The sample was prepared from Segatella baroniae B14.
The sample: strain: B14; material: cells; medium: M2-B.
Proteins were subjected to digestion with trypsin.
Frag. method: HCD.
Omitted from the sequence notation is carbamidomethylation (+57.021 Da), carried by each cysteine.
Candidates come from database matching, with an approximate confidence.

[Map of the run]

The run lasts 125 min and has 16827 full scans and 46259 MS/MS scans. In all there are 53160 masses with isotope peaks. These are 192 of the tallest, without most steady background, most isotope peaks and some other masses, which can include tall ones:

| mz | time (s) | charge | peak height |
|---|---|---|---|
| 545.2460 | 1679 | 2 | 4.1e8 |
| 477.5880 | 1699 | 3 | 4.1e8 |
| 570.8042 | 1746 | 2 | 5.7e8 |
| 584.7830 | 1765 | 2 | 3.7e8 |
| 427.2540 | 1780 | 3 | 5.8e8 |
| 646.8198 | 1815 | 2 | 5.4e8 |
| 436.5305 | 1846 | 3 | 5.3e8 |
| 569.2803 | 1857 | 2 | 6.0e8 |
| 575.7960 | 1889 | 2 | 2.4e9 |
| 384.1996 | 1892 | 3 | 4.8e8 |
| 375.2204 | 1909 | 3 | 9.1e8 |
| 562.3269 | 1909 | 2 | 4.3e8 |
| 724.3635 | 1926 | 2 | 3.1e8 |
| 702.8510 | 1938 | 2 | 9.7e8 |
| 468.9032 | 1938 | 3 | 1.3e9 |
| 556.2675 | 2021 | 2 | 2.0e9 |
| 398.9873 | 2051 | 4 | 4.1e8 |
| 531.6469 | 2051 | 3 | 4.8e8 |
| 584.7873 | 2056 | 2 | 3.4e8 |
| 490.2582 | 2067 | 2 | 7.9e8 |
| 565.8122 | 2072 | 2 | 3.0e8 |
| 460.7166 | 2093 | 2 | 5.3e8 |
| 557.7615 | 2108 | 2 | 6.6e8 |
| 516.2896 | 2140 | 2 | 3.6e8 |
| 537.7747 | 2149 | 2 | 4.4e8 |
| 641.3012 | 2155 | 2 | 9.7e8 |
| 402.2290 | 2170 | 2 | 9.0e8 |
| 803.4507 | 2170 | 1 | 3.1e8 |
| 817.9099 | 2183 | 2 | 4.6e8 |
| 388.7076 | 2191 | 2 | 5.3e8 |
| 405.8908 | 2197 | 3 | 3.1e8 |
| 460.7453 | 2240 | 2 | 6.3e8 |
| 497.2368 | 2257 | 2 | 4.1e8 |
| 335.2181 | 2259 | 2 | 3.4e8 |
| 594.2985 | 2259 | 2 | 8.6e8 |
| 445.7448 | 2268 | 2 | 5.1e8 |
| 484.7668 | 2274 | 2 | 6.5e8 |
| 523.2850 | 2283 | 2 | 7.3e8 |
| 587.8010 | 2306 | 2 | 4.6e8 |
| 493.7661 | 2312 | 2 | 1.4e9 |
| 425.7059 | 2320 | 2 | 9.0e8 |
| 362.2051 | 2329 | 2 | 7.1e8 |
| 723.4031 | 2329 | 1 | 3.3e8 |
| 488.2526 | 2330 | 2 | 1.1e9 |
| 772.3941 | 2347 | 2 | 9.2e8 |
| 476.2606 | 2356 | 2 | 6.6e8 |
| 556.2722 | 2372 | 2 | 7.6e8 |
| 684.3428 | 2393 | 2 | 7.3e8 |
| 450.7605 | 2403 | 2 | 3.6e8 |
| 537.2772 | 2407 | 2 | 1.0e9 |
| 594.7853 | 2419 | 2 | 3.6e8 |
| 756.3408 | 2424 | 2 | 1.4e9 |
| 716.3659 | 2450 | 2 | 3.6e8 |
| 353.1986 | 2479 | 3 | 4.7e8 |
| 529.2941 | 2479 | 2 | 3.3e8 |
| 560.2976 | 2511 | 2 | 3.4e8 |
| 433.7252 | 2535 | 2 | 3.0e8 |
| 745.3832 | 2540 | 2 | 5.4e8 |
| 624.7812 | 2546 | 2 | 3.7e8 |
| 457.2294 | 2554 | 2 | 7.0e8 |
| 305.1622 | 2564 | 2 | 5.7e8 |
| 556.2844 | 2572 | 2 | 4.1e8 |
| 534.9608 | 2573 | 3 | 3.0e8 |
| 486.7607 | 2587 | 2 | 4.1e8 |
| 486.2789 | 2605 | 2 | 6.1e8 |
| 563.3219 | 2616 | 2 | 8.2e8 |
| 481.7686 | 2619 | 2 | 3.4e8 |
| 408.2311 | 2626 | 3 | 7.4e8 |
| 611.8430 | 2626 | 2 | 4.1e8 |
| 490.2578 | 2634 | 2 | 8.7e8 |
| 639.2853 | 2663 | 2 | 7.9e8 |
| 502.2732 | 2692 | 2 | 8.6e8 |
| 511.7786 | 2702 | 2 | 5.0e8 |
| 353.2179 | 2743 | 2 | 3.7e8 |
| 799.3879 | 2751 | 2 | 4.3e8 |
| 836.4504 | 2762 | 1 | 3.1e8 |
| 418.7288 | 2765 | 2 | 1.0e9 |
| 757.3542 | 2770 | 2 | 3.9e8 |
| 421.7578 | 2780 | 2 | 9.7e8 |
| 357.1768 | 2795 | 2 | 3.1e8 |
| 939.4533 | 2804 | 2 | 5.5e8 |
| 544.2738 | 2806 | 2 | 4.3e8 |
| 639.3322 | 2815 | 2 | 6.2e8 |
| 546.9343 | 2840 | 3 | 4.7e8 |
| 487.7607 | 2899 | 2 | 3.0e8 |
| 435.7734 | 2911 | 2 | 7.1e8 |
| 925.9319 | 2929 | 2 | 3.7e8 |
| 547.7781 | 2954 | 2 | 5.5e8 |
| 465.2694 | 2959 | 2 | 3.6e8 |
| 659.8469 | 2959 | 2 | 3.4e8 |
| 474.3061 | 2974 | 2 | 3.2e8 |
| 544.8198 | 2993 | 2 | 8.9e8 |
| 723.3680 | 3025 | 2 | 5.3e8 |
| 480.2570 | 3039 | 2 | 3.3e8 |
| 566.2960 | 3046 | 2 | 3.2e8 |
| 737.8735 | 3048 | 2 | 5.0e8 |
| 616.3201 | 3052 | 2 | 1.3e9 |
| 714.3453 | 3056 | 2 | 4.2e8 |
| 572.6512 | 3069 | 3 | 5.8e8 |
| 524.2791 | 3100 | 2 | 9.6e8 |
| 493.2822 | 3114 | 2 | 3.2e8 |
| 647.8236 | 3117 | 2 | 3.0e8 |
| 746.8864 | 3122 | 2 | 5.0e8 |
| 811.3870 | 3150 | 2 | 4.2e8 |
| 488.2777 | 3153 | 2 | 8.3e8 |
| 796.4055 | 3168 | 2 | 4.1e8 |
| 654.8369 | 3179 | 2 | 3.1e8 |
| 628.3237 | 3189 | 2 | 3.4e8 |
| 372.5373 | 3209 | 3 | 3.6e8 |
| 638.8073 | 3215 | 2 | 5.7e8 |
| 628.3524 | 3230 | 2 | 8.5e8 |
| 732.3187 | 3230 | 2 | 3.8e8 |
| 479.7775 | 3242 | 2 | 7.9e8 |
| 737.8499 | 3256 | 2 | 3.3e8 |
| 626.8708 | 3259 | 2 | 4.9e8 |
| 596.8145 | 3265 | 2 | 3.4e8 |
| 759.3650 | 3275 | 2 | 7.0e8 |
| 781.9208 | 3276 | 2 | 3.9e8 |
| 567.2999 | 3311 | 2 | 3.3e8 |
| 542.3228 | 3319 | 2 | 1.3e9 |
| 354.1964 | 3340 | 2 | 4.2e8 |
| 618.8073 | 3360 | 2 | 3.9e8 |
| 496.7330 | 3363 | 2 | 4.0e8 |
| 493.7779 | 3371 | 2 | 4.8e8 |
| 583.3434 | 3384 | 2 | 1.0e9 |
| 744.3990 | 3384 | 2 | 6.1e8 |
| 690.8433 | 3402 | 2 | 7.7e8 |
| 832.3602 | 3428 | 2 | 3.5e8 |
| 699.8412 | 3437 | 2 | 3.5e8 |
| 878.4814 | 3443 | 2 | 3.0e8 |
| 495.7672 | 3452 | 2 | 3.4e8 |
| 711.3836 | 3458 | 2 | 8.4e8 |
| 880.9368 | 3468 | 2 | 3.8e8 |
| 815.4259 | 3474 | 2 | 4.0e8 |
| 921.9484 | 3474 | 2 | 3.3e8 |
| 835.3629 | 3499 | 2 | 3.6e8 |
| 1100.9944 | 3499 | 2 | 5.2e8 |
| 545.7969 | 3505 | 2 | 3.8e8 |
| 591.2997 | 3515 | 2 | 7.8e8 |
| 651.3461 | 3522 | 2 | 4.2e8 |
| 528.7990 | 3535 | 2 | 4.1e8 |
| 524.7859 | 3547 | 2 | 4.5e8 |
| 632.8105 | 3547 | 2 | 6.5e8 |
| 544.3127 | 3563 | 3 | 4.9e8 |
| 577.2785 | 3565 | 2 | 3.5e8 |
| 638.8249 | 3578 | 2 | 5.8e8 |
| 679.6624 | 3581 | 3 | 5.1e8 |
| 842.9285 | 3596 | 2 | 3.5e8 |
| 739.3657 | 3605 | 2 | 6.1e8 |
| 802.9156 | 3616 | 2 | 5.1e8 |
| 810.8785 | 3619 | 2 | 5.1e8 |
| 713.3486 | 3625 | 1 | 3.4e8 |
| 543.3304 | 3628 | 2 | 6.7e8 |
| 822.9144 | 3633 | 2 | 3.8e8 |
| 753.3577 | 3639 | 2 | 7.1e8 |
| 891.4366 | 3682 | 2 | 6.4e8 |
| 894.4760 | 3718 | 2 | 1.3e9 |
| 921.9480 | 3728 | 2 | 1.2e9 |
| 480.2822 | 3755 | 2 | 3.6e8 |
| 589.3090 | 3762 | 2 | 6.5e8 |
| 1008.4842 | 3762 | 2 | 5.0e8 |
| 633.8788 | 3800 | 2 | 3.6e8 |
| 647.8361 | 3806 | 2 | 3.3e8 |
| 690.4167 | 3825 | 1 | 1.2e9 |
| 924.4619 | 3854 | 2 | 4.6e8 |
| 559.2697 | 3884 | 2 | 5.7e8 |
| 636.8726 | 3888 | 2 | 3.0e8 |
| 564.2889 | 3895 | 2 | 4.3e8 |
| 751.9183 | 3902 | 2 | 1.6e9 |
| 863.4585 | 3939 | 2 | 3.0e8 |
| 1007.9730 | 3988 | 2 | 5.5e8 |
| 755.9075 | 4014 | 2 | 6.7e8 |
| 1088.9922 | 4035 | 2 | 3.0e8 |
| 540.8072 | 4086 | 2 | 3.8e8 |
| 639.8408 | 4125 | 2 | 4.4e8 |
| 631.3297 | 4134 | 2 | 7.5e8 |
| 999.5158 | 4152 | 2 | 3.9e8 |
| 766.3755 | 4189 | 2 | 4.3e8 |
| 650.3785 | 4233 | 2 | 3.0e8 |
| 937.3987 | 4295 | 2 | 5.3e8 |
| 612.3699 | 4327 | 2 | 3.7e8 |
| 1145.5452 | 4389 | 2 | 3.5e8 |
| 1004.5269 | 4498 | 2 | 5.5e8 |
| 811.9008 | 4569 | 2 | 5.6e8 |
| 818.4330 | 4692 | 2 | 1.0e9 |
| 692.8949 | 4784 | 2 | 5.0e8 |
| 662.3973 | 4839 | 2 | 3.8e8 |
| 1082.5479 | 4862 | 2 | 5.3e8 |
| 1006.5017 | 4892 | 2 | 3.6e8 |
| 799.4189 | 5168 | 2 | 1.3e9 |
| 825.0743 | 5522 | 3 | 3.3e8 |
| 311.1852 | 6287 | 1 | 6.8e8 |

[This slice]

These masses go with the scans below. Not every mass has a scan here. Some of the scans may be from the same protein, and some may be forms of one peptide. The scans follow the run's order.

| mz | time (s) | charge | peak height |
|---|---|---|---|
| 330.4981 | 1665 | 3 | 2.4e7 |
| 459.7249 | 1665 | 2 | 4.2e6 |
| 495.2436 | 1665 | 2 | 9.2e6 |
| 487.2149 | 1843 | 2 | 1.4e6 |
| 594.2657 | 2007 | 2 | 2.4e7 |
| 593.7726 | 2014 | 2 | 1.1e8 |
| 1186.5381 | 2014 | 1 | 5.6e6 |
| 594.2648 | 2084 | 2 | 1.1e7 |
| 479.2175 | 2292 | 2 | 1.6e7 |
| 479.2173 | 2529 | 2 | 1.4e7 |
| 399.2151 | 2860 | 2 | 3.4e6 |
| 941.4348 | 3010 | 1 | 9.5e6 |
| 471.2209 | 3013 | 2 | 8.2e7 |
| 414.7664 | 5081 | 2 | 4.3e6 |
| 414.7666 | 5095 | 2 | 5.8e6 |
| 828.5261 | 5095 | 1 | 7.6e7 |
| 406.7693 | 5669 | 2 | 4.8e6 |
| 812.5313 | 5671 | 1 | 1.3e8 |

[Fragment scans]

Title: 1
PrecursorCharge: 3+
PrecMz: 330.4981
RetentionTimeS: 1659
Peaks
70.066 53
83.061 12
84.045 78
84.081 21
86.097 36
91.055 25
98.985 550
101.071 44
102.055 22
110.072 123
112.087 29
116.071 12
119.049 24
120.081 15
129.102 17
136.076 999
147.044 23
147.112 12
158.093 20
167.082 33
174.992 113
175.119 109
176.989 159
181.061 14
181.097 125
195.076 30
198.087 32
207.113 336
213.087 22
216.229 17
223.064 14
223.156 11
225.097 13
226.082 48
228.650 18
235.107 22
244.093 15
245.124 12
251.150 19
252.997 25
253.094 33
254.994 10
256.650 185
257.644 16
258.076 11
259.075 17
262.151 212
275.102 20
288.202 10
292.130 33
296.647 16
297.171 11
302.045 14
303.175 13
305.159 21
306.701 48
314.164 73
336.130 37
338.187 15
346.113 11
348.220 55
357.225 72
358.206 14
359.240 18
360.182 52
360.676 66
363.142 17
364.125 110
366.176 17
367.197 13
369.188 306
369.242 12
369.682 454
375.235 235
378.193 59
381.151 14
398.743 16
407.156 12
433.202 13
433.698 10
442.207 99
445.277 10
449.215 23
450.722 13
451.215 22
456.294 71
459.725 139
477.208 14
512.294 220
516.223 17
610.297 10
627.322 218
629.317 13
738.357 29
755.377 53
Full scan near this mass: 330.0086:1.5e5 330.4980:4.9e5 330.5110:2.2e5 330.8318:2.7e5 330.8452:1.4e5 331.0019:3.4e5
Matches:
#1 AYQDHLSR: secure, 99%
Source protein: TonB-dependent receptor (PBR_1563, D8DTX7, Segatella baroniae)
Explained peaks: 84.045 (imm Q-NH3), 86.097 (imm L/I), 101.071 (imm Q), 110.072 (imm H), 112.087 (imm R-NH3), 136.076 (imm Y), 158.093 (y1-NH3), 175.119 (y1), 207.113 (a2), 223.156 (internal HL-CO), 225.097 (internal DH-CO), 235.107 (b2), 244.093 (internal QD), 245.124 (y2-NH3), 251.150 (internal HL), 253.094 (internal DH), 256.650 (y4++), 262.151 (y2), 292.130 (internal YQ), 305.159 (y5-H2O++), 314.164 (y5++), 357.225 (y3-H2O), 358.206 (y3-NH3), 366.176 (internal DHL), 369.188 (y6-H2O++), 369.682 (y6-NH3++), 375.235 (y3), 378.193 (y6++), 381.151 (internal QDH), 407.156 (internal YQD), 450.722 (y7-H2O++), 451.215 (y7-NH3++), 459.725 (y7++), 512.294 (y4), 610.297 (y5-NH3), 627.322 (y5), 738.357 (y6-NH3), 755.377 (y6)

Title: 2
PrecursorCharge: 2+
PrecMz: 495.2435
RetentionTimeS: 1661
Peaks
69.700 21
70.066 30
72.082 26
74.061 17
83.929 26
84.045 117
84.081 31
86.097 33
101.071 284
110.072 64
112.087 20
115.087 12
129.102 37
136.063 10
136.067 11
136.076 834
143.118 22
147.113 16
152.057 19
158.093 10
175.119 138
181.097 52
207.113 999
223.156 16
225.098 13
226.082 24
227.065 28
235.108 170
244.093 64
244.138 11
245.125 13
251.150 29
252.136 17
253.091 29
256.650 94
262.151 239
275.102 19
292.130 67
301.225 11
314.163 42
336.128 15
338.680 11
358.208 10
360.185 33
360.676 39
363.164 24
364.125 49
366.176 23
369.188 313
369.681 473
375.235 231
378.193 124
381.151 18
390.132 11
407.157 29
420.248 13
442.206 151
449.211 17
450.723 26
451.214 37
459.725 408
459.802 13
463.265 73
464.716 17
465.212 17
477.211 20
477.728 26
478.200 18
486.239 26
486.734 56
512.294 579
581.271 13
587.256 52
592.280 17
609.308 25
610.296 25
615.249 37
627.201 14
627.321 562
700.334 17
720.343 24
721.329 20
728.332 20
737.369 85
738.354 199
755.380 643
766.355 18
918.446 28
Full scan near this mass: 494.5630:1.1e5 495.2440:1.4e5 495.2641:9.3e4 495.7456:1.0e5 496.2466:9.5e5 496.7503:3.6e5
The same neutral mass as scan 1, in a different charge state and at about the same time. Recurring here: that scan's y3, y4, y4++, y5, y5++, y6, y6++ and y7++.
Matches:
#1 AYQDHLSR: secure, 99%
Source protein: TonB-dependent receptor (PBR_1563, D8DTX7, Segatella baroniae)
Explained peaks: 84.045 (imm Q-NH3), 86.097 (imm L/I), 101.071 (imm Q), 110.072 (imm H), 112.087 (imm R-NH3), 136.076 (imm Y), 158.093 (y1-NH3), 175.119 (y1), 207.113 (a2), 223.156 (internal HL-CO), 225.098 (internal DH-CO), 235.108 (b2), 244.093 (internal QD), 244.138 (y2-H2O), 245.125 (y2-NH3), 251.150 (internal HL), 253.091 (internal DH), 256.650 (y4++), 262.151 (y2), 292.130 (internal YQ), 314.163 (y5++), 358.208 (y3-NH3), 363.164 (b3), 366.176 (internal DHL), 369.188 (y6-H2O++), 369.681 (y6-NH3++), 375.235 (y3), 378.193 (y6++), 381.151 (internal QDH), 407.157 (internal YQD), 450.723 (y7-H2O++), 451.214 (y7-NH3++), 459.725 (y7++), 486.239 (p-H2O++), 486.734 (p-NH3++), 512.294 (y4), 587.256 (a5), 609.308 (y5-H2O), 610.296 (y5-NH3), 615.249 (b5), 627.321 (y5), 728.332 (b6), 737.369 (y6-H2O), 738.354 (y6-NH3), 755.380 (y6), 918.446 (y7)

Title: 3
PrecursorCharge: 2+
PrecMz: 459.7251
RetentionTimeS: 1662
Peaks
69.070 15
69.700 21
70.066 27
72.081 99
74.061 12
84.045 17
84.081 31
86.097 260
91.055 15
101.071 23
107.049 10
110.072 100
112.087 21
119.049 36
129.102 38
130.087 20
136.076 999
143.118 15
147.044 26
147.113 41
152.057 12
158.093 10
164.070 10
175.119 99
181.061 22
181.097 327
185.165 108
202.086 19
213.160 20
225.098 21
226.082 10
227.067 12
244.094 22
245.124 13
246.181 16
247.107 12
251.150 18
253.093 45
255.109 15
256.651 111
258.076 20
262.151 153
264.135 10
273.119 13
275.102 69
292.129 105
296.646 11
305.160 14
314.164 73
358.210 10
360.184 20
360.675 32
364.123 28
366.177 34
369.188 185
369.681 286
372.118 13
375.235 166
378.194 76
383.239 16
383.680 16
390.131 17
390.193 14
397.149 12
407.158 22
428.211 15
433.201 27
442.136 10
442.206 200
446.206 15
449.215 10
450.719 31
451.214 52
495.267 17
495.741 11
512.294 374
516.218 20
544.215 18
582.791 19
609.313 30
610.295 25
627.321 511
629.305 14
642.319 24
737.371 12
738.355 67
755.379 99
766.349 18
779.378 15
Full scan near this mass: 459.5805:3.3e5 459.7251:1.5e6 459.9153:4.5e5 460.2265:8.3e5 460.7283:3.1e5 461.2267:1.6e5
Against scan 2, the neutral mass is about 71.04 Da lighter. The two peak together, so the shorter may have broken off the longer in the ion source. The peaks in common include scan 2's y2, y3, y4, y4++, y5, y5++, y6 and y6++. Moved by the same mass: that scan's b3 to 292.129 (b2 here), b5 to 544.215 (b4 here).
Matches:
#1 YQDHLSR: secure, 99%
Source protein: TonB-dependent receptor (PBR_1563, D8DTX7, Segatella baroniae)
Explained peaks: 84.045 (imm Q-NH3), 86.097 (imm L/I), 101.071 (imm Q), 110.072 (imm H), 112.087 (imm R-NH3), 136.076 (imm Y), 158.093 (y1-NH3), 175.119 (y1), 225.098 (internal DH-CO), 244.094 (internal QD), 245.124 (y2-NH3), 251.150 (internal HL), 253.093 (internal DH), 256.651 (y4++), 262.151 (y2), 264.135 (a2), 275.102 (b2-NH3), 292.129 (b2), 305.160 (y5-H2O++), 314.164 (y5++), 358.210 (y3-NH3), 366.177 (internal DHL), 369.188 (y6-H2O++), 369.681 (y6-NH3++), 375.235 (y3), 378.194 (y6++), 390.131 (b3-NH3), 407.158 (b3), 450.719 (p-H2O++), 451.214 (p-NH3++), 495.267 (y4-NH3), 512.294 (y4), 516.218 (a4), 544.215 (b4), 609.313 (y5-H2O), 610.295 (y5-NH3), 627.321 (y5), 737.371 (y6-H2O), 738.355 (y6-NH3), 755.379 (y6)

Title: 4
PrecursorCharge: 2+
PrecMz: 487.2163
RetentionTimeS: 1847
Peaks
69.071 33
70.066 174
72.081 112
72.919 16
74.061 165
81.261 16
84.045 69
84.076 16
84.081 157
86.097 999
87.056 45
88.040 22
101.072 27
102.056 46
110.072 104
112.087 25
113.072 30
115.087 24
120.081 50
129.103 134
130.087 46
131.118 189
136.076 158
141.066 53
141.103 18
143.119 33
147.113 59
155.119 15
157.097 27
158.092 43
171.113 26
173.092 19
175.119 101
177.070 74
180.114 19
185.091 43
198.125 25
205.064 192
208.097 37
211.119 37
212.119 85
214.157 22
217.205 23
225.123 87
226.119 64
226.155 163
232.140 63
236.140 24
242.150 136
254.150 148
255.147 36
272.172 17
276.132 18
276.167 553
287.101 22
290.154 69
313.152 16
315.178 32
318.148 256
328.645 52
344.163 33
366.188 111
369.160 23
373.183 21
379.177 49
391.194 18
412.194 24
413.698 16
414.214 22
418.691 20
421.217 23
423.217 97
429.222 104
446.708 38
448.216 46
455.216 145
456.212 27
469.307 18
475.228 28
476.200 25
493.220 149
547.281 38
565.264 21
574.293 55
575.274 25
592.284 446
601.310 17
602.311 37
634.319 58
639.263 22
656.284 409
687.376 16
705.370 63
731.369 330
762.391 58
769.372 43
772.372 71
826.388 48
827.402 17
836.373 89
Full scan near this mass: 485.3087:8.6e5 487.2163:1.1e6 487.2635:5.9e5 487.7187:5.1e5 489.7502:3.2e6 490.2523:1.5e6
Matches:
#1 M[+15.9949]GIYNM[+15.9949]GR: secure, 99%
Source protein: TonB-dependent receptor (PBR_1563, D8DTX7, Segatella baroniae)
Explained peaks: 86.097 (imm L/I), 87.056 (imm N), 112.087 (imm R-NH3), 136.076 (imm Y), 141.066 (b2-CH4SO), 158.092 (y1-NH3), 175.119 (y1), 177.070 (a2), 205.064 (b2), 232.140 (y2), 254.150 (b3-CH4SO), 290.154 (a3), 315.178 (y3-CH4SO), 318.148 (b3), 328.645 (y5++), 379.177 (y3), 413.698 (y7++), 429.222 (y4-CH4SO), 455.216 (p-CH4SO++), 493.220 (y4), 592.284 (y5-CH4SO), 656.284 (y5), 705.370 (y6-CH4SO), 762.391 (y7-CH4SO), 769.372 (y6), 826.388 (y7)
Likely co-fragmented peptide: IQPSVGDTR/2 at m/z 486.76, with 242.150 (b2), 276.167 (y2), 391.194 (y3), 448.216 (y4), 547.281 (y5), 634.319 (y6), 731.369 (y7)

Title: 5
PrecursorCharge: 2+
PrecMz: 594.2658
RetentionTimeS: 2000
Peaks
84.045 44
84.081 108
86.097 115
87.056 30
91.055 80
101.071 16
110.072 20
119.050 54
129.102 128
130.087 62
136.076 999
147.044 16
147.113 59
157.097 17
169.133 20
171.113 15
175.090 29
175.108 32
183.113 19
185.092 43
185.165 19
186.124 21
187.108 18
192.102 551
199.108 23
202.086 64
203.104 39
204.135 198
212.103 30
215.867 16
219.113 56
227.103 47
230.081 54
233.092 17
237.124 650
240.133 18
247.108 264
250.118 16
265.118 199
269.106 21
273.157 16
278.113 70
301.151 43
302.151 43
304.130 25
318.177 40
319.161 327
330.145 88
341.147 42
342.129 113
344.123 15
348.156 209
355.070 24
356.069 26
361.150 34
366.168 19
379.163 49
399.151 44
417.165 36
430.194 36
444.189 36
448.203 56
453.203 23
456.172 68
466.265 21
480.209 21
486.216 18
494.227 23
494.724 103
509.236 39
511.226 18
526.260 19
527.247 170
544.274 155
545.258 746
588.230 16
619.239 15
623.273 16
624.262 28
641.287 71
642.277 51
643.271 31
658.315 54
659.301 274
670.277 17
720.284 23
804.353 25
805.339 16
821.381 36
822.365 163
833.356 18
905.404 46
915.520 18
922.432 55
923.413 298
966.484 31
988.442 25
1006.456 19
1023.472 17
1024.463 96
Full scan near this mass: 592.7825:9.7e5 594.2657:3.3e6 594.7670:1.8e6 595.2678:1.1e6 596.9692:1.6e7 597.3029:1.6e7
Matches:
#1 YTTYNPEN[+0.9840]GK: secure, 98%
Source protein: TonB-dependent receptor (PBR_1563, D8DTX7, Segatella baroniae)
Explained peaks: 84.045 (imm E-H2O), 84.081 (imm K-NH3), 87.056 (imm N), 129.102 (y1-H2O), 130.087 (y1-NH3), 136.076 (imm Y), 147.113 (y1), 175.108 (internal TT-CO), 185.092 (internal TT-H2O), 186.124 (y2-H2O), 187.108 (y2-NH3), 199.108 (internal PE-CO), 203.104 (internal TT), 204.135 (y2), 212.103 (internal NP), 227.103 (internal PE), 237.124 (a2), 247.108 (b2-H2O), 250.118 (internal YN-CO), 265.118 (b2), 278.113 (internal YN), 301.151 (y3-H2O), 319.161 (y3), 341.147 (internal NPE), 342.129 (internal PEN[+0.9840]), 348.156 (b3-H2O), 361.150 (internal TYN-H2O), 366.168 (b3), 379.163 (internal TYN), 399.151 (internal PEN[+0.9840]G), 430.194 (y4-H2O), 448.203 (y4), 453.203 (y8-H2O++), 456.172 (internal NPEN[+0.9840]), 480.209 (internal TTYN), 527.247 (y5-H2O), 545.258 (y5), 641.287 (y6-H2O), 642.277 (y6-NH3), 643.271 (b5), 659.301 (y6), 804.353 (y7-H2O), 805.339 (y7-NH3), 822.365 (y7), 905.404 (y8-H2O), 923.413 (y8), 1006.456 (y9-H2O), 1024.463 (y9)

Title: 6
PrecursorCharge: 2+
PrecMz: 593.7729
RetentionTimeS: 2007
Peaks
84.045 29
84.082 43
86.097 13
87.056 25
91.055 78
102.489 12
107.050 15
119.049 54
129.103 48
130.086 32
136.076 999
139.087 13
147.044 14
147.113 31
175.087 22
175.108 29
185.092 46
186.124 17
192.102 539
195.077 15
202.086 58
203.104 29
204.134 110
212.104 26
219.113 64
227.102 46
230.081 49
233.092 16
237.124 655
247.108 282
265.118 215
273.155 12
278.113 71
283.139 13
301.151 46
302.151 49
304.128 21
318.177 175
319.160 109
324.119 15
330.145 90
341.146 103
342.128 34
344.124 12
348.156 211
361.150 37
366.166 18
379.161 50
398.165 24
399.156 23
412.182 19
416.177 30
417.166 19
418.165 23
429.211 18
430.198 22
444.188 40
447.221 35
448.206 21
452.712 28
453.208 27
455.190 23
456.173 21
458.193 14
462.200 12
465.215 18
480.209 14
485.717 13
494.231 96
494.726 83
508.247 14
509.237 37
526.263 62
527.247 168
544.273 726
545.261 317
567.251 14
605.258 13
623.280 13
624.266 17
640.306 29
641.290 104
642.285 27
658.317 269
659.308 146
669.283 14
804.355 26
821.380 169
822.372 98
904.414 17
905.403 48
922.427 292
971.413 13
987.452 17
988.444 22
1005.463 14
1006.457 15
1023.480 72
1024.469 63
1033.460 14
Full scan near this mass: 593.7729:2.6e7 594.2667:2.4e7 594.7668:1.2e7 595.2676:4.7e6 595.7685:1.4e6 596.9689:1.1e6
Against scan 5, the neutral mass is about 0.99 Da lighter. Recurring here: scan 5's b2, b3, y1 and y2. Moved by the same mass: scan 5's y3 to 318.177, y4 to 447.221, y5 to 544.273, y6 to 658.317, y7 to 821.380.
Matches:
#1 YTTYNPENGK: secure, 99%
Source protein: TonB-dependent receptor (PBR_1563, D8DTX7, Segatella baroniae)
Explained peaks: 84.045 (imm E-H2O), 84.082 (imm K-NH3), 87.056 (imm N), 129.103 (y1-H2O), 130.086 (y1-NH3), 136.076 (imm Y), 147.113 (y1), 175.108 (internal TT-CO), 185.092 (internal TT-H2O), 186.124 (y2-H2O), 203.104 (internal TT), 204.134 (y2), 212.104 (internal NP), 227.102 (internal PE), 237.124 (a2), 247.108 (b2-H2O), 265.118 (b2), 278.113 (internal YN), 301.151 (y3-NH3), 318.177 (y3), 341.146 (internal NPE), 348.156 (b3-H2O), 361.150 (internal TYN-H2O), 366.166 (b3), 379.161 (internal TYN), 398.165 (internal PENG), 429.211 (y4-H2O), 430.198 (y4-NH3), 447.221 (y4), 452.712 (y8-H2O++), 453.208 (y8-NH3++), 455.190 (internal NPEN), 480.209 (internal TTYN), 526.263 (y5-H2O), 527.247 (y5-NH3), 544.273 (y5), 640.306 (y6-H2O), 641.290 (y6-NH3), 658.317 (y6), 804.355 (y7-NH3), 821.380 (y7), 904.414 (y8-H2O), 905.403 (y8-NH3), 922.427 (y8), 1005.463 (y9-H2O), 1006.457 (y9-NH3), 1023.480 (y9)

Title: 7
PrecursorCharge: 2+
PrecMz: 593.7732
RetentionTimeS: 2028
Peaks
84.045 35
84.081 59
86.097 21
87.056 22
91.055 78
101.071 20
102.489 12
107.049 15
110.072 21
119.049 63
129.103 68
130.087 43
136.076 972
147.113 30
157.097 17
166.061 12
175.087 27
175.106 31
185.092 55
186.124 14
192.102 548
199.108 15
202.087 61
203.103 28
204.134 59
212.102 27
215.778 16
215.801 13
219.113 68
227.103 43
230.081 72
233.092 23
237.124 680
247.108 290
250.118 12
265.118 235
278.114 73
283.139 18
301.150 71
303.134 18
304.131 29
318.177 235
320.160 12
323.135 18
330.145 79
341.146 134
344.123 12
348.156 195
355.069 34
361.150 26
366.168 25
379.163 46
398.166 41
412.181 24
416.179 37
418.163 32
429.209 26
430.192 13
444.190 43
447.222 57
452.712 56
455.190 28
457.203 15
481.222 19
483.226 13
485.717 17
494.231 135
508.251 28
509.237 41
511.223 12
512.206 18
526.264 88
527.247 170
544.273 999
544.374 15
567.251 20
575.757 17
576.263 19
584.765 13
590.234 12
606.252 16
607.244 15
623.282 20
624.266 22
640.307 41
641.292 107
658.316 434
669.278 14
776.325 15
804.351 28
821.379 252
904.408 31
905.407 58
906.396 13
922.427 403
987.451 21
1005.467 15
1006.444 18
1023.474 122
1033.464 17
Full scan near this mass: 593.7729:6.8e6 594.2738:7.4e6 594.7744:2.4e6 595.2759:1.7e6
Same precursor as scan 6 and at about the same time. Recurring here: that scan's y2, y3, y4, y5, y6, y7, y8 and y9.
Matches:
#1 YTTYNPENGK: secure, 99%
Source protein: TonB-dependent receptor (PBR_1563, D8DTX7, Segatella baroniae)
Explained peaks: 84.045 (imm E-H2O), 84.081 (imm K-NH3), 87.056 (imm N), 129.103 (y1-H2O), 130.087 (y1-NH3), 136.076 (imm Y), 147.113 (y1), 185.092 (internal TT-H2O), 186.124 (y2-H2O), 199.108 (internal PE-CO), 203.103 (internal TT), 204.134 (y2), 212.102 (internal NP), 227.103 (internal PE), 237.124 (a2), 247.108 (b2-H2O), 250.118 (internal YN-CO), 265.118 (b2), 278.114 (internal YN), 301.150 (y3-NH3), 318.177 (y3), 323.135 (internal NPE-H2O), 341.146 (internal NPE), 348.156 (b3-H2O), 361.150 (internal TYN-H2O), 366.168 (b3), 379.163 (internal TYN), 398.166 (internal PENG), 429.209 (y4-H2O), 430.192 (y4-NH3), 447.222 (y4), 452.712 (y8-H2O++), 455.190 (internal NPEN), 511.223 (b4-H2O), 526.264 (y5-H2O), 527.247 (y5-NH3), 544.273 (y5), 584.765 (p-H2O++), 640.307 (y6-H2O), 641.292 (y6-NH3), 658.316 (y6), 804.351 (y7-NH3), 821.379 (y7), 904.408 (y8-H2O), 905.407 (y8-NH3), 922.427 (y8), 1005.467 (y9-H2O), 1006.444 (y9-NH3), 1023.474 (y9)

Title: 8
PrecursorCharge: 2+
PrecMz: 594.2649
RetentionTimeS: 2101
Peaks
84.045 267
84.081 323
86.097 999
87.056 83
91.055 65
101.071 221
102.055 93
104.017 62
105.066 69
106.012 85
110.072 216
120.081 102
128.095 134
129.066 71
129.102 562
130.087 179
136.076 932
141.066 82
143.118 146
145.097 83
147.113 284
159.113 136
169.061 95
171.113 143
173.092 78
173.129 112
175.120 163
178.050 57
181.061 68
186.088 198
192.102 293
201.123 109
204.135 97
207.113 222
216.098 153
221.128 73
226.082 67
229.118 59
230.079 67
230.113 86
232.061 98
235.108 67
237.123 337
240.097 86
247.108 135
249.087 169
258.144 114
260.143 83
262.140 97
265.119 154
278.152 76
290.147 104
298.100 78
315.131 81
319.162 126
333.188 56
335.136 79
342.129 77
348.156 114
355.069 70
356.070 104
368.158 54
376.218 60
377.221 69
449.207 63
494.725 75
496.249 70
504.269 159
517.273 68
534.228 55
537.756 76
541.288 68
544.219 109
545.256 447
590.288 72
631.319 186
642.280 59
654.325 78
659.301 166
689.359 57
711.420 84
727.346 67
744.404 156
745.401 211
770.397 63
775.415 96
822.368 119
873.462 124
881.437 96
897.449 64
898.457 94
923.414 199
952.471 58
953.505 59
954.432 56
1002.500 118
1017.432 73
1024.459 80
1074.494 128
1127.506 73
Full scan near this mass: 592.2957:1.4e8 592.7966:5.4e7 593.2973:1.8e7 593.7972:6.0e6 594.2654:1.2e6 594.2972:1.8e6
Same precursor as scan 5, but 2 min later. Recurring here: that scan's y1, y2, y3, y5, y6, y7, y8 and y9.
Matches:
#1 YTTYNPEN[+0.9840]GK: secure, 99%
Source protein: TonB-dependent receptor (PBR_1563, D8DTX7, Segatella baroniae)
Explained peaks: 84.045 (imm E-H2O), 84.081 (imm K-NH3), 87.056 (imm N), 102.055 (imm E), 129.102 (y1-H2O), 130.087 (y1-NH3), 136.076 (imm Y), 147.113 (y1), 204.135 (y2), 237.123 (a2), 247.108 (b2-H2O), 265.119 (b2), 319.162 (y3), 342.129 (internal PEN[+0.9840]), 348.156 (b3-H2O), 545.256 (y5), 642.280 (y6-NH3), 659.301 (y6), 822.368 (y7), 923.414 (y8), 1024.459 (y9)

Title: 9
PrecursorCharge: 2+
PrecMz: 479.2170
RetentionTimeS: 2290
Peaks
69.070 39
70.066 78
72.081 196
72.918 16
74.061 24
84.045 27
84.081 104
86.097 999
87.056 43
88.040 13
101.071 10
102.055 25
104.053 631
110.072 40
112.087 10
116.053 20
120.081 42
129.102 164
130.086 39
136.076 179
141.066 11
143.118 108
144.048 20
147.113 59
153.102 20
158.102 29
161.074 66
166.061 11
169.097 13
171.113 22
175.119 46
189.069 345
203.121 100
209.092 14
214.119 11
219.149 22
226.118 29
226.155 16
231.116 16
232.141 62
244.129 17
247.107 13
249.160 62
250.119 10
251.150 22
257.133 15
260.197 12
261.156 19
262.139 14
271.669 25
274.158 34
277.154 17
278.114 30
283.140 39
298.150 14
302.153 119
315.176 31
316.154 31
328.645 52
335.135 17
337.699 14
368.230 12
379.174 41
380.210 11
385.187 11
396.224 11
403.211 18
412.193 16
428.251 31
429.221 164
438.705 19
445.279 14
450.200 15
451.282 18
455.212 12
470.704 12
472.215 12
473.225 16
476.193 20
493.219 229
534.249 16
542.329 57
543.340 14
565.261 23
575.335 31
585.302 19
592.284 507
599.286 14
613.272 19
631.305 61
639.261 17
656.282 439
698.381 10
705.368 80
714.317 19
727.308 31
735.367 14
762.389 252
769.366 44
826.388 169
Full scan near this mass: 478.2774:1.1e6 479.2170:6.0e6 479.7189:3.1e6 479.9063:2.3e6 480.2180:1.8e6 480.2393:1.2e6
Relative to scan 4, the neutral mass is about 16.00 Da lighter. Recurring here: that scan's y1, y2, y3, y4, y5, y5++, y6 and y7. Shifted by that mass: that scan's b2 to 189.069, b3 to 302.153.
Matches:
#1 MGIYNM[+15.9949]GR: secure, 99%
Source protein: TonB-dependent receptor (PBR_1563, D8DTX7, Segatella baroniae)
Explained peaks: 86.097 (imm L/I), 87.056 (imm N), 104.053 (imm M), 112.087 (imm R-NH3), 136.076 (imm Y), 143.118 (internal GI-CO), 161.074 (a2), 171.113 (internal GI), 175.119 (y1), 189.069 (b2), 232.141 (y2), 249.160 (internal IY-CO), 250.119 (internal YN-CO), 274.158 (a3), 277.154 (internal IY), 278.114 (internal YN), 302.153 (b3), 315.176 (y3-CH4SO), 328.645 (y5++), 379.174 (y3), 385.187 (y6++), 429.221 (y4-CH4SO), 470.704 (p-NH3++), 476.193 (y4-NH3), 493.219 (y4), 592.284 (y5-CH4SO), 639.261 (y5-NH3), 656.282 (y5), 705.368 (y6-CH4SO), 762.389 (y7-CH4SO), 769.366 (y6), 826.388 (y7)

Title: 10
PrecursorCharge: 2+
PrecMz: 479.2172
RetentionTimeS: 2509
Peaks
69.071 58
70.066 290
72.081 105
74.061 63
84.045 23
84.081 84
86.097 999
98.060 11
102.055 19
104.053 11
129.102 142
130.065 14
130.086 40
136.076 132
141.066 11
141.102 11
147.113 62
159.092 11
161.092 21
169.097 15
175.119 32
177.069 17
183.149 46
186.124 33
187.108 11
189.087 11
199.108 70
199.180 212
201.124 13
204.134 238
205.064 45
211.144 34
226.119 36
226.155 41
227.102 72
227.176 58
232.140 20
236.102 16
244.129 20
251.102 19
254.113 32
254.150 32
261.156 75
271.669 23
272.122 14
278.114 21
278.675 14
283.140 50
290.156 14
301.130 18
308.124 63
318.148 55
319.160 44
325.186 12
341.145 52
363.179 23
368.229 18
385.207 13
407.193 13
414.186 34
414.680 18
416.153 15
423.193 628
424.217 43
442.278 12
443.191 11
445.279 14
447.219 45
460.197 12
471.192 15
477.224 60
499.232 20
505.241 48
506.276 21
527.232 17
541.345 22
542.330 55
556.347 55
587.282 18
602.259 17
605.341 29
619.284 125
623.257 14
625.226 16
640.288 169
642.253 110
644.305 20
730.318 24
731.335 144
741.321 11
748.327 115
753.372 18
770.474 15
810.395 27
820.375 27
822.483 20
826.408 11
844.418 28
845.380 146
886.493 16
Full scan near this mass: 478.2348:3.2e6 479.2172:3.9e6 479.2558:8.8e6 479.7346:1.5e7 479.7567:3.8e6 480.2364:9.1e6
Compared with scan 4, the neutral mass is about 16.00 Da lighter. The peaks in common include scan 4's b2, b3, y1 and y2. Moved by the same mass: that scan's y3 to 363.179, y4 to 477.224, y5 to 640.288, y6 to 753.372, y7 to 810.395.
Matches:
#1 M[+15.9949]GIYNMGR: secure, 99%
Source protein: TonB-dependent receptor (PBR_1563, D8DTX7, Segatella baroniae)
Explained peaks: 86.097 (imm L/I), 104.053 (imm M), 136.076 (imm Y), 141.066 (b2-CH4SO), 175.119 (y1), 177.069 (a2), 205.064 (b2), 232.140 (y2), 254.150 (b3-CH4SO), 290.156 (a3), 318.148 (b3), 363.179 (y3), 447.219 (p-CH4SO++), 460.197 (y4-NH3), 477.224 (y4), 623.257 (y5-NH3), 640.288 (y5), 753.372 (y6), 810.395 (y7)
Likely co-fragmented peptide: IPENWDGK/2 at m/z 479.73, with 147.113 (y1), 204.134 (y2), 211.144 (b2), 319.160 (y3), 505.241 (y4), 619.284 (y5), 748.327 (y6), 845.380 (y7)

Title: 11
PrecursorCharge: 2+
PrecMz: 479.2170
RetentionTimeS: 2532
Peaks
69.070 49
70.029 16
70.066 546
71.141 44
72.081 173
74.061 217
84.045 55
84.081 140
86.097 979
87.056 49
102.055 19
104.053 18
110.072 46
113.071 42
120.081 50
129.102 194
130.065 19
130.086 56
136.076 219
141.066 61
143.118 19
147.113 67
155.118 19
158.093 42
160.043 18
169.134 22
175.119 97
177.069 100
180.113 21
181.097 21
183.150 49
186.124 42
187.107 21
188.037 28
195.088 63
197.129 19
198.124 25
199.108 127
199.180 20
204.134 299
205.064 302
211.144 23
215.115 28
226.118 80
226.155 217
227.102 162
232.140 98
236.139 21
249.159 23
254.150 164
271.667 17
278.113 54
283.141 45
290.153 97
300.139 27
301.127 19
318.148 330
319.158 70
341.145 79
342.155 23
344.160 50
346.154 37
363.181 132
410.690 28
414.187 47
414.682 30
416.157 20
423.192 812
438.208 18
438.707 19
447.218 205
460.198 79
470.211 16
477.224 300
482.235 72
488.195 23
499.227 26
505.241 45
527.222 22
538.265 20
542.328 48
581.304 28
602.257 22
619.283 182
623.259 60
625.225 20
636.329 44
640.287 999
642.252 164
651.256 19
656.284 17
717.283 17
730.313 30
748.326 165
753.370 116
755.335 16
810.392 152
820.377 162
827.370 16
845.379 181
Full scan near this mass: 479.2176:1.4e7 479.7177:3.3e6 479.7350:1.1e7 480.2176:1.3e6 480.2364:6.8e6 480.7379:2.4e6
Same precursor as scan 10 and at about the same time. Shared peaks include that scan's b3, y1, y2, y3, y4, y5, y6 and y7.
Matches:
#1 M[+15.9949]GIYNMGR: secure, 99%
Source protein: TonB-dependent receptor (PBR_1563, D8DTX7, Segatella baroniae)
Explained peaks: 86.097 (imm L/I), 87.056 (imm N), 104.053 (imm M), 136.076 (imm Y), 141.066 (b2-CH4SO), 158.093 (y1-NH3), 175.119 (y1), 177.069 (a2), 205.064 (b2), 215.115 (y2-NH3), 232.140 (y2), 254.150 (b3-CH4SO), 278.113 (internal YN), 290.153 (a3), 300.139 (b3-H2O), 318.148 (b3), 346.154 (y3-NH3), 363.181 (y3), 447.218 (p-CH4SO++), 460.198 (y4-NH3), 470.211 (p-H2O++), 477.224 (y4), 623.259 (y5-NH3), 640.287 (y5), 753.370 (y6), 810.392 (y7)
Likely co-fragmented peptide: IPENWDGK/2 at m/z 479.73, with 147.113 (y1), 204.134 (y2), 211.144 (b2), 505.241 (y4), 619.283 (y5), 748.326 (y6), 755.335 (b6), 845.379 (y7)

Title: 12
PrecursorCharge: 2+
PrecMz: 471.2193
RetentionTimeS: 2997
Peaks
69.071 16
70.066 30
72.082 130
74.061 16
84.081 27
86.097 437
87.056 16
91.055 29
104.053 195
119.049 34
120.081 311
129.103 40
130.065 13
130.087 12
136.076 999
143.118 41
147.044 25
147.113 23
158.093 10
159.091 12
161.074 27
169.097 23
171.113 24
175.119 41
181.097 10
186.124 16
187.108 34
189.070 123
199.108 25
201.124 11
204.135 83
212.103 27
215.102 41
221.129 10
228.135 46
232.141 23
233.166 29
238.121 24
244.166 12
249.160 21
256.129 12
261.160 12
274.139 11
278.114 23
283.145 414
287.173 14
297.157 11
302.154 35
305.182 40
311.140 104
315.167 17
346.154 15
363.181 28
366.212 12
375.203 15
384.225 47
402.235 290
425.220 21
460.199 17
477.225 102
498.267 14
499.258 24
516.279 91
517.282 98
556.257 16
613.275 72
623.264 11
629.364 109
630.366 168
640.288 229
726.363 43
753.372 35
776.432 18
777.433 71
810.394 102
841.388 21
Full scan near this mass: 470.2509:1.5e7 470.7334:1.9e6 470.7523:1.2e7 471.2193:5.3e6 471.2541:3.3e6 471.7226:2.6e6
Compared with scan 9, this peptide measures about 16.00 Da lighter. Recurring here: that scan's b2, b3, y1 and y2. Shifted by that mass: scan 9's y3 to 363.181, y4 to 477.225, y5 to 640.288, y6 to 753.372, y7 to 810.394.
Matches:
#1 MGIYNMGR: secure, 99%
Source protein: TonB-dependent receptor (PBR_1563, D8DTX7, Segatella baroniae)
Explained peaks: 86.097 (imm L/I), 87.056 (imm N), 104.053 (imm M), 136.076 (imm Y), 143.118 (internal GI-CO), 158.093 (y1-NH3), 161.074 (a2), 171.113 (internal GI), 175.119 (y1), 189.070 (b2), 232.141 (y2), 278.114 (internal YN), 302.154 (b3), 346.154 (y3-NH3), 363.181 (y3), 460.199 (y4-NH3), 477.225 (y4), 623.264 (y5-NH3), 640.288 (y5), 753.372 (y6), 810.394 (y7)
Likely co-fragmented peptide: YFINPTGK/2 at m/z 470.25, with 147.113 (y1), 204.135 (y2), 305.182 (y3), 311.140 (b2), 402.235 (y4), 516.279 (y5), 629.364 (y6), 776.432 (y7)

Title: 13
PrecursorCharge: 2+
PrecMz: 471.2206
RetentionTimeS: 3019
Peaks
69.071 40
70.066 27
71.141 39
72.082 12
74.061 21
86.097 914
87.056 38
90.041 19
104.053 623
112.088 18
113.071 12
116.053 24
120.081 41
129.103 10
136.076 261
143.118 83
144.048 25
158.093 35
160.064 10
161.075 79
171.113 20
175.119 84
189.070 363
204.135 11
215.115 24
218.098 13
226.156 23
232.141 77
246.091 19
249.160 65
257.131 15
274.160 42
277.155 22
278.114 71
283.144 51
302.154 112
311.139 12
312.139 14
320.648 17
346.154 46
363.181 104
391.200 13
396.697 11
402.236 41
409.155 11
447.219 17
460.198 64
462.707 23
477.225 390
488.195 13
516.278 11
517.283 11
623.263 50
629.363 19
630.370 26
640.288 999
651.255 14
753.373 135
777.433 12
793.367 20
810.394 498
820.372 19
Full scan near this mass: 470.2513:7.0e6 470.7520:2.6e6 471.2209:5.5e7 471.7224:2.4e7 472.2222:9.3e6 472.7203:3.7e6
The same precursor as scan 12 and at about the same time. Shared peaks include that scan's b3, y1, y2, y3, y4, y5, y6 and y7.
Matches:
#1 MGIYNMGR: secure, 99%
Source protein: TonB-dependent receptor (PBR_1563, D8DTX7, Segatella baroniae)
Explained peaks: 86.097 (imm L/I), 87.056 (imm N), 104.053 (imm M), 112.088 (imm R-NH3), 136.076 (imm Y), 143.118 (internal GI-CO), 158.093 (y1-NH3), 161.075 (a2), 171.113 (internal GI), 175.119 (y1), 189.070 (b2), 215.115 (y2-NH3), 218.098 (internal NM-CO), 232.141 (y2), 246.091 (internal NM), 249.160 (internal IY-CO), 274.160 (a3), 277.155 (internal IY), 278.114 (internal YN), 302.154 (b3), 320.648 (y5++), 346.154 (y3-NH3), 363.181 (y3), 391.200 (internal IYN), 409.155 (internal YNM), 460.198 (y4-NH3), 462.707 (p-NH3++), 477.225 (y4), 623.263 (y5-NH3), 640.288 (y5), 753.373 (y6), 793.367 (y7-NH3), 810.394 (y7)

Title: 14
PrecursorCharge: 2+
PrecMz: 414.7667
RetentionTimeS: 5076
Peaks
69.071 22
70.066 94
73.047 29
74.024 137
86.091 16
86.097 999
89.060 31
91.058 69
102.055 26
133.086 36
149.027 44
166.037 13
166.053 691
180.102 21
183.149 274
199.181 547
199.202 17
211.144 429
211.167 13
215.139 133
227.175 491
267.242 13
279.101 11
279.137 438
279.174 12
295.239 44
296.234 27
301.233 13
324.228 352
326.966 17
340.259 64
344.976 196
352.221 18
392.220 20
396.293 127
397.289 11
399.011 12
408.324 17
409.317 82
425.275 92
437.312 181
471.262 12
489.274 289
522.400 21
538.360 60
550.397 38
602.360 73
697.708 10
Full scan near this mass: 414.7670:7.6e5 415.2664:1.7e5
Matches:
#1 LLIPILM[+15.9949]: secure, 99%
Source protein: TonB-dependent receptor (PBR_1563, D8DTX7, Segatella baroniae)
Explained peaks: 70.066 (imm P), 86.097 (imm L/I), 102.055 (y1-CH4SO), 166.053 (y1), 183.149 (internal IP-CO), 199.181 (a2), 211.144 (internal IP), 215.139 (y2-CH4SO), 227.175 (b2), 279.137 (y2), 324.228 (internal LIP), 340.259 (b3), 392.220 (y3), 409.317 (a4), 425.275 (y4-CH4SO), 437.312 (b4), 471.262 (y4-H2O), 489.274 (y4), 522.400 (a5), 538.360 (y5-CH4SO), 550.397 (b5), 602.360 (y5)

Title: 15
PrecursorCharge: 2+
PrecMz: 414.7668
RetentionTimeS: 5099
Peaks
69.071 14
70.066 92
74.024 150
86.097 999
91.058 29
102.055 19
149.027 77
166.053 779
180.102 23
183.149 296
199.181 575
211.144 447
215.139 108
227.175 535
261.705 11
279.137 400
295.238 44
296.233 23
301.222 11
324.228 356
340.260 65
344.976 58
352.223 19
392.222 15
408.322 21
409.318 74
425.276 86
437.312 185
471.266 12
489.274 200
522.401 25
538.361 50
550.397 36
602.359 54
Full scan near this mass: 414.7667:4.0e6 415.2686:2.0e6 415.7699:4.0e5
Same precursor as scan 14 and at about the same time. Recurring here: scan 14's b3, b4, b5, y1, y2, y3, y4 and y5.
Matches:
#1 LLIPILM[+15.9949]: secure, 99%
Source protein: TonB-dependent receptor (PBR_1563, D8DTX7, Segatella baroniae)
Explained peaks: 70.066 (imm P), 86.097 (imm L/I), 102.055 (y1-CH4SO), 166.053 (y1), 183.149 (internal IP-CO), 199.181 (a2), 211.144 (internal IP), 215.139 (y2-CH4SO), 227.175 (b2), 279.137 (y2), 324.228 (internal LIP), 340.260 (b3), 392.222 (y3), 409.318 (a4), 425.276 (y4-CH4SO), 437.312 (b4), 471.266 (y4-H2O), 489.274 (y4), 522.401 (a5), 538.361 (y5-CH4SO), 550.397 (b5), 602.359 (y5)

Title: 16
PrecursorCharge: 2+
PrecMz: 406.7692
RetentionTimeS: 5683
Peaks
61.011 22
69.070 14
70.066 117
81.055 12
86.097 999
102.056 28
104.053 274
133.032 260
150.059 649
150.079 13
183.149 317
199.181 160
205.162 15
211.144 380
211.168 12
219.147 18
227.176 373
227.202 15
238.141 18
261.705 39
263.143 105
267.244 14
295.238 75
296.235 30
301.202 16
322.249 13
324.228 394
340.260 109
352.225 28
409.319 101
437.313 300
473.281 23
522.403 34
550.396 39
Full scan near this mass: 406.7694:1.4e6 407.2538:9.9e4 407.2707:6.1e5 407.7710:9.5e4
Relative to scan 14, this peptide measures about 16.00 Da lighter. The peaks in common include that scan's b2, b3, b4 and b5. Shifted by that mass: that scan's y1 to 150.059, y2 to 263.143, y4 to 473.281.
Matches:
#1 LLIPILM: probable, 95%
Source protein: TonB-dependent receptor (PBR_1563, D8DTX7, Segatella baroniae)
Explained peaks: 70.066 (imm P), 86.097 (imm L/I), 104.053 (imm M), 150.059 (y1), 183.149 (internal IP-CO), 199.181 (a2), 211.144 (internal IP), 227.176 (b2), 263.143 (y2), 322.249 (b3-H2O), 324.228 (internal LIP), 340.260 (b3), 409.319 (a4), 437.313 (b4), 473.281 (y4), 522.403 (a5), 550.396 (b5)

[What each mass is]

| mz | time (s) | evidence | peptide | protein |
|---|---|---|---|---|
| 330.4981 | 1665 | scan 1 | AYQDHLSR | TonB-dependent receptor (D8DTX7) |
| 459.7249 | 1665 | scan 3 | YQDHLSR | TonB-dependent receptor (D8DTX7) |
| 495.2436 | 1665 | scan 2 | AYQDHLSR | TonB-dependent receptor (D8DTX7) |
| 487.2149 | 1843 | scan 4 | M[+15.9949]GIYNM[+15.9949]GR | TonB-dependent receptor (D8DTX7) |
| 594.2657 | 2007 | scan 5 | YTTYNPEN[+0.9840]GK | TonB-dependent receptor (D8DTX7) |
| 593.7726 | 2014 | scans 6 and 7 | YTTYNPENGK | TonB-dependent receptor (D8DTX7) |
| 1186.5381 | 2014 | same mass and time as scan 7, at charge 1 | YTTYNPENGK | TonB-dependent receptor (D8DTX7) |
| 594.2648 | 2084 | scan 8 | YTTYNPEN[+0.9840]GK | TonB-dependent receptor (D8DTX7) |
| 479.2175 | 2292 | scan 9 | MGIYNM[+15.9949]GR | TonB-dependent receptor (D8DTX7) |
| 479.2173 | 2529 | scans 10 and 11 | M[+15.9949]GIYNMGR | TonB-dependent receptor (D8DTX7) |
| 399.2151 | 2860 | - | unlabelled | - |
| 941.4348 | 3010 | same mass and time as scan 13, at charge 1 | MGIYNMGR | TonB-dependent receptor (D8DTX7) |
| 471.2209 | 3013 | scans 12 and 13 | MGIYNMGR | TonB-dependent receptor (D8DTX7) |
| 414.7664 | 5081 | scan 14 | LLIPILM[+15.9949] | TonB-dependent receptor (D8DTX7) |
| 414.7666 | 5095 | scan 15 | LLIPILM[+15.9949] | TonB-dependent receptor (D8DTX7) |
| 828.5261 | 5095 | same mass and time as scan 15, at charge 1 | LLIPILM[+15.9949] | TonB-dependent receptor (D8DTX7) |
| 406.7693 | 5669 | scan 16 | LLIPILM | TonB-dependent receptor (D8DTX7) |
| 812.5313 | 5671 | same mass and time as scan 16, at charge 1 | LLIPILM | TonB-dependent receptor (D8DTX7) |

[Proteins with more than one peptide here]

- Scans 1, 2, 3, 4, 5, 6, 7, 8, 9, 10, 11, 12, 13, 14, 15 and 16: 5 peptides of TonB-dependent receptor (PBR_1563, D8DTX7, Segatella baroniae). These scans cover residues 717-724, 727-744 and 750-756 of its 756 residues.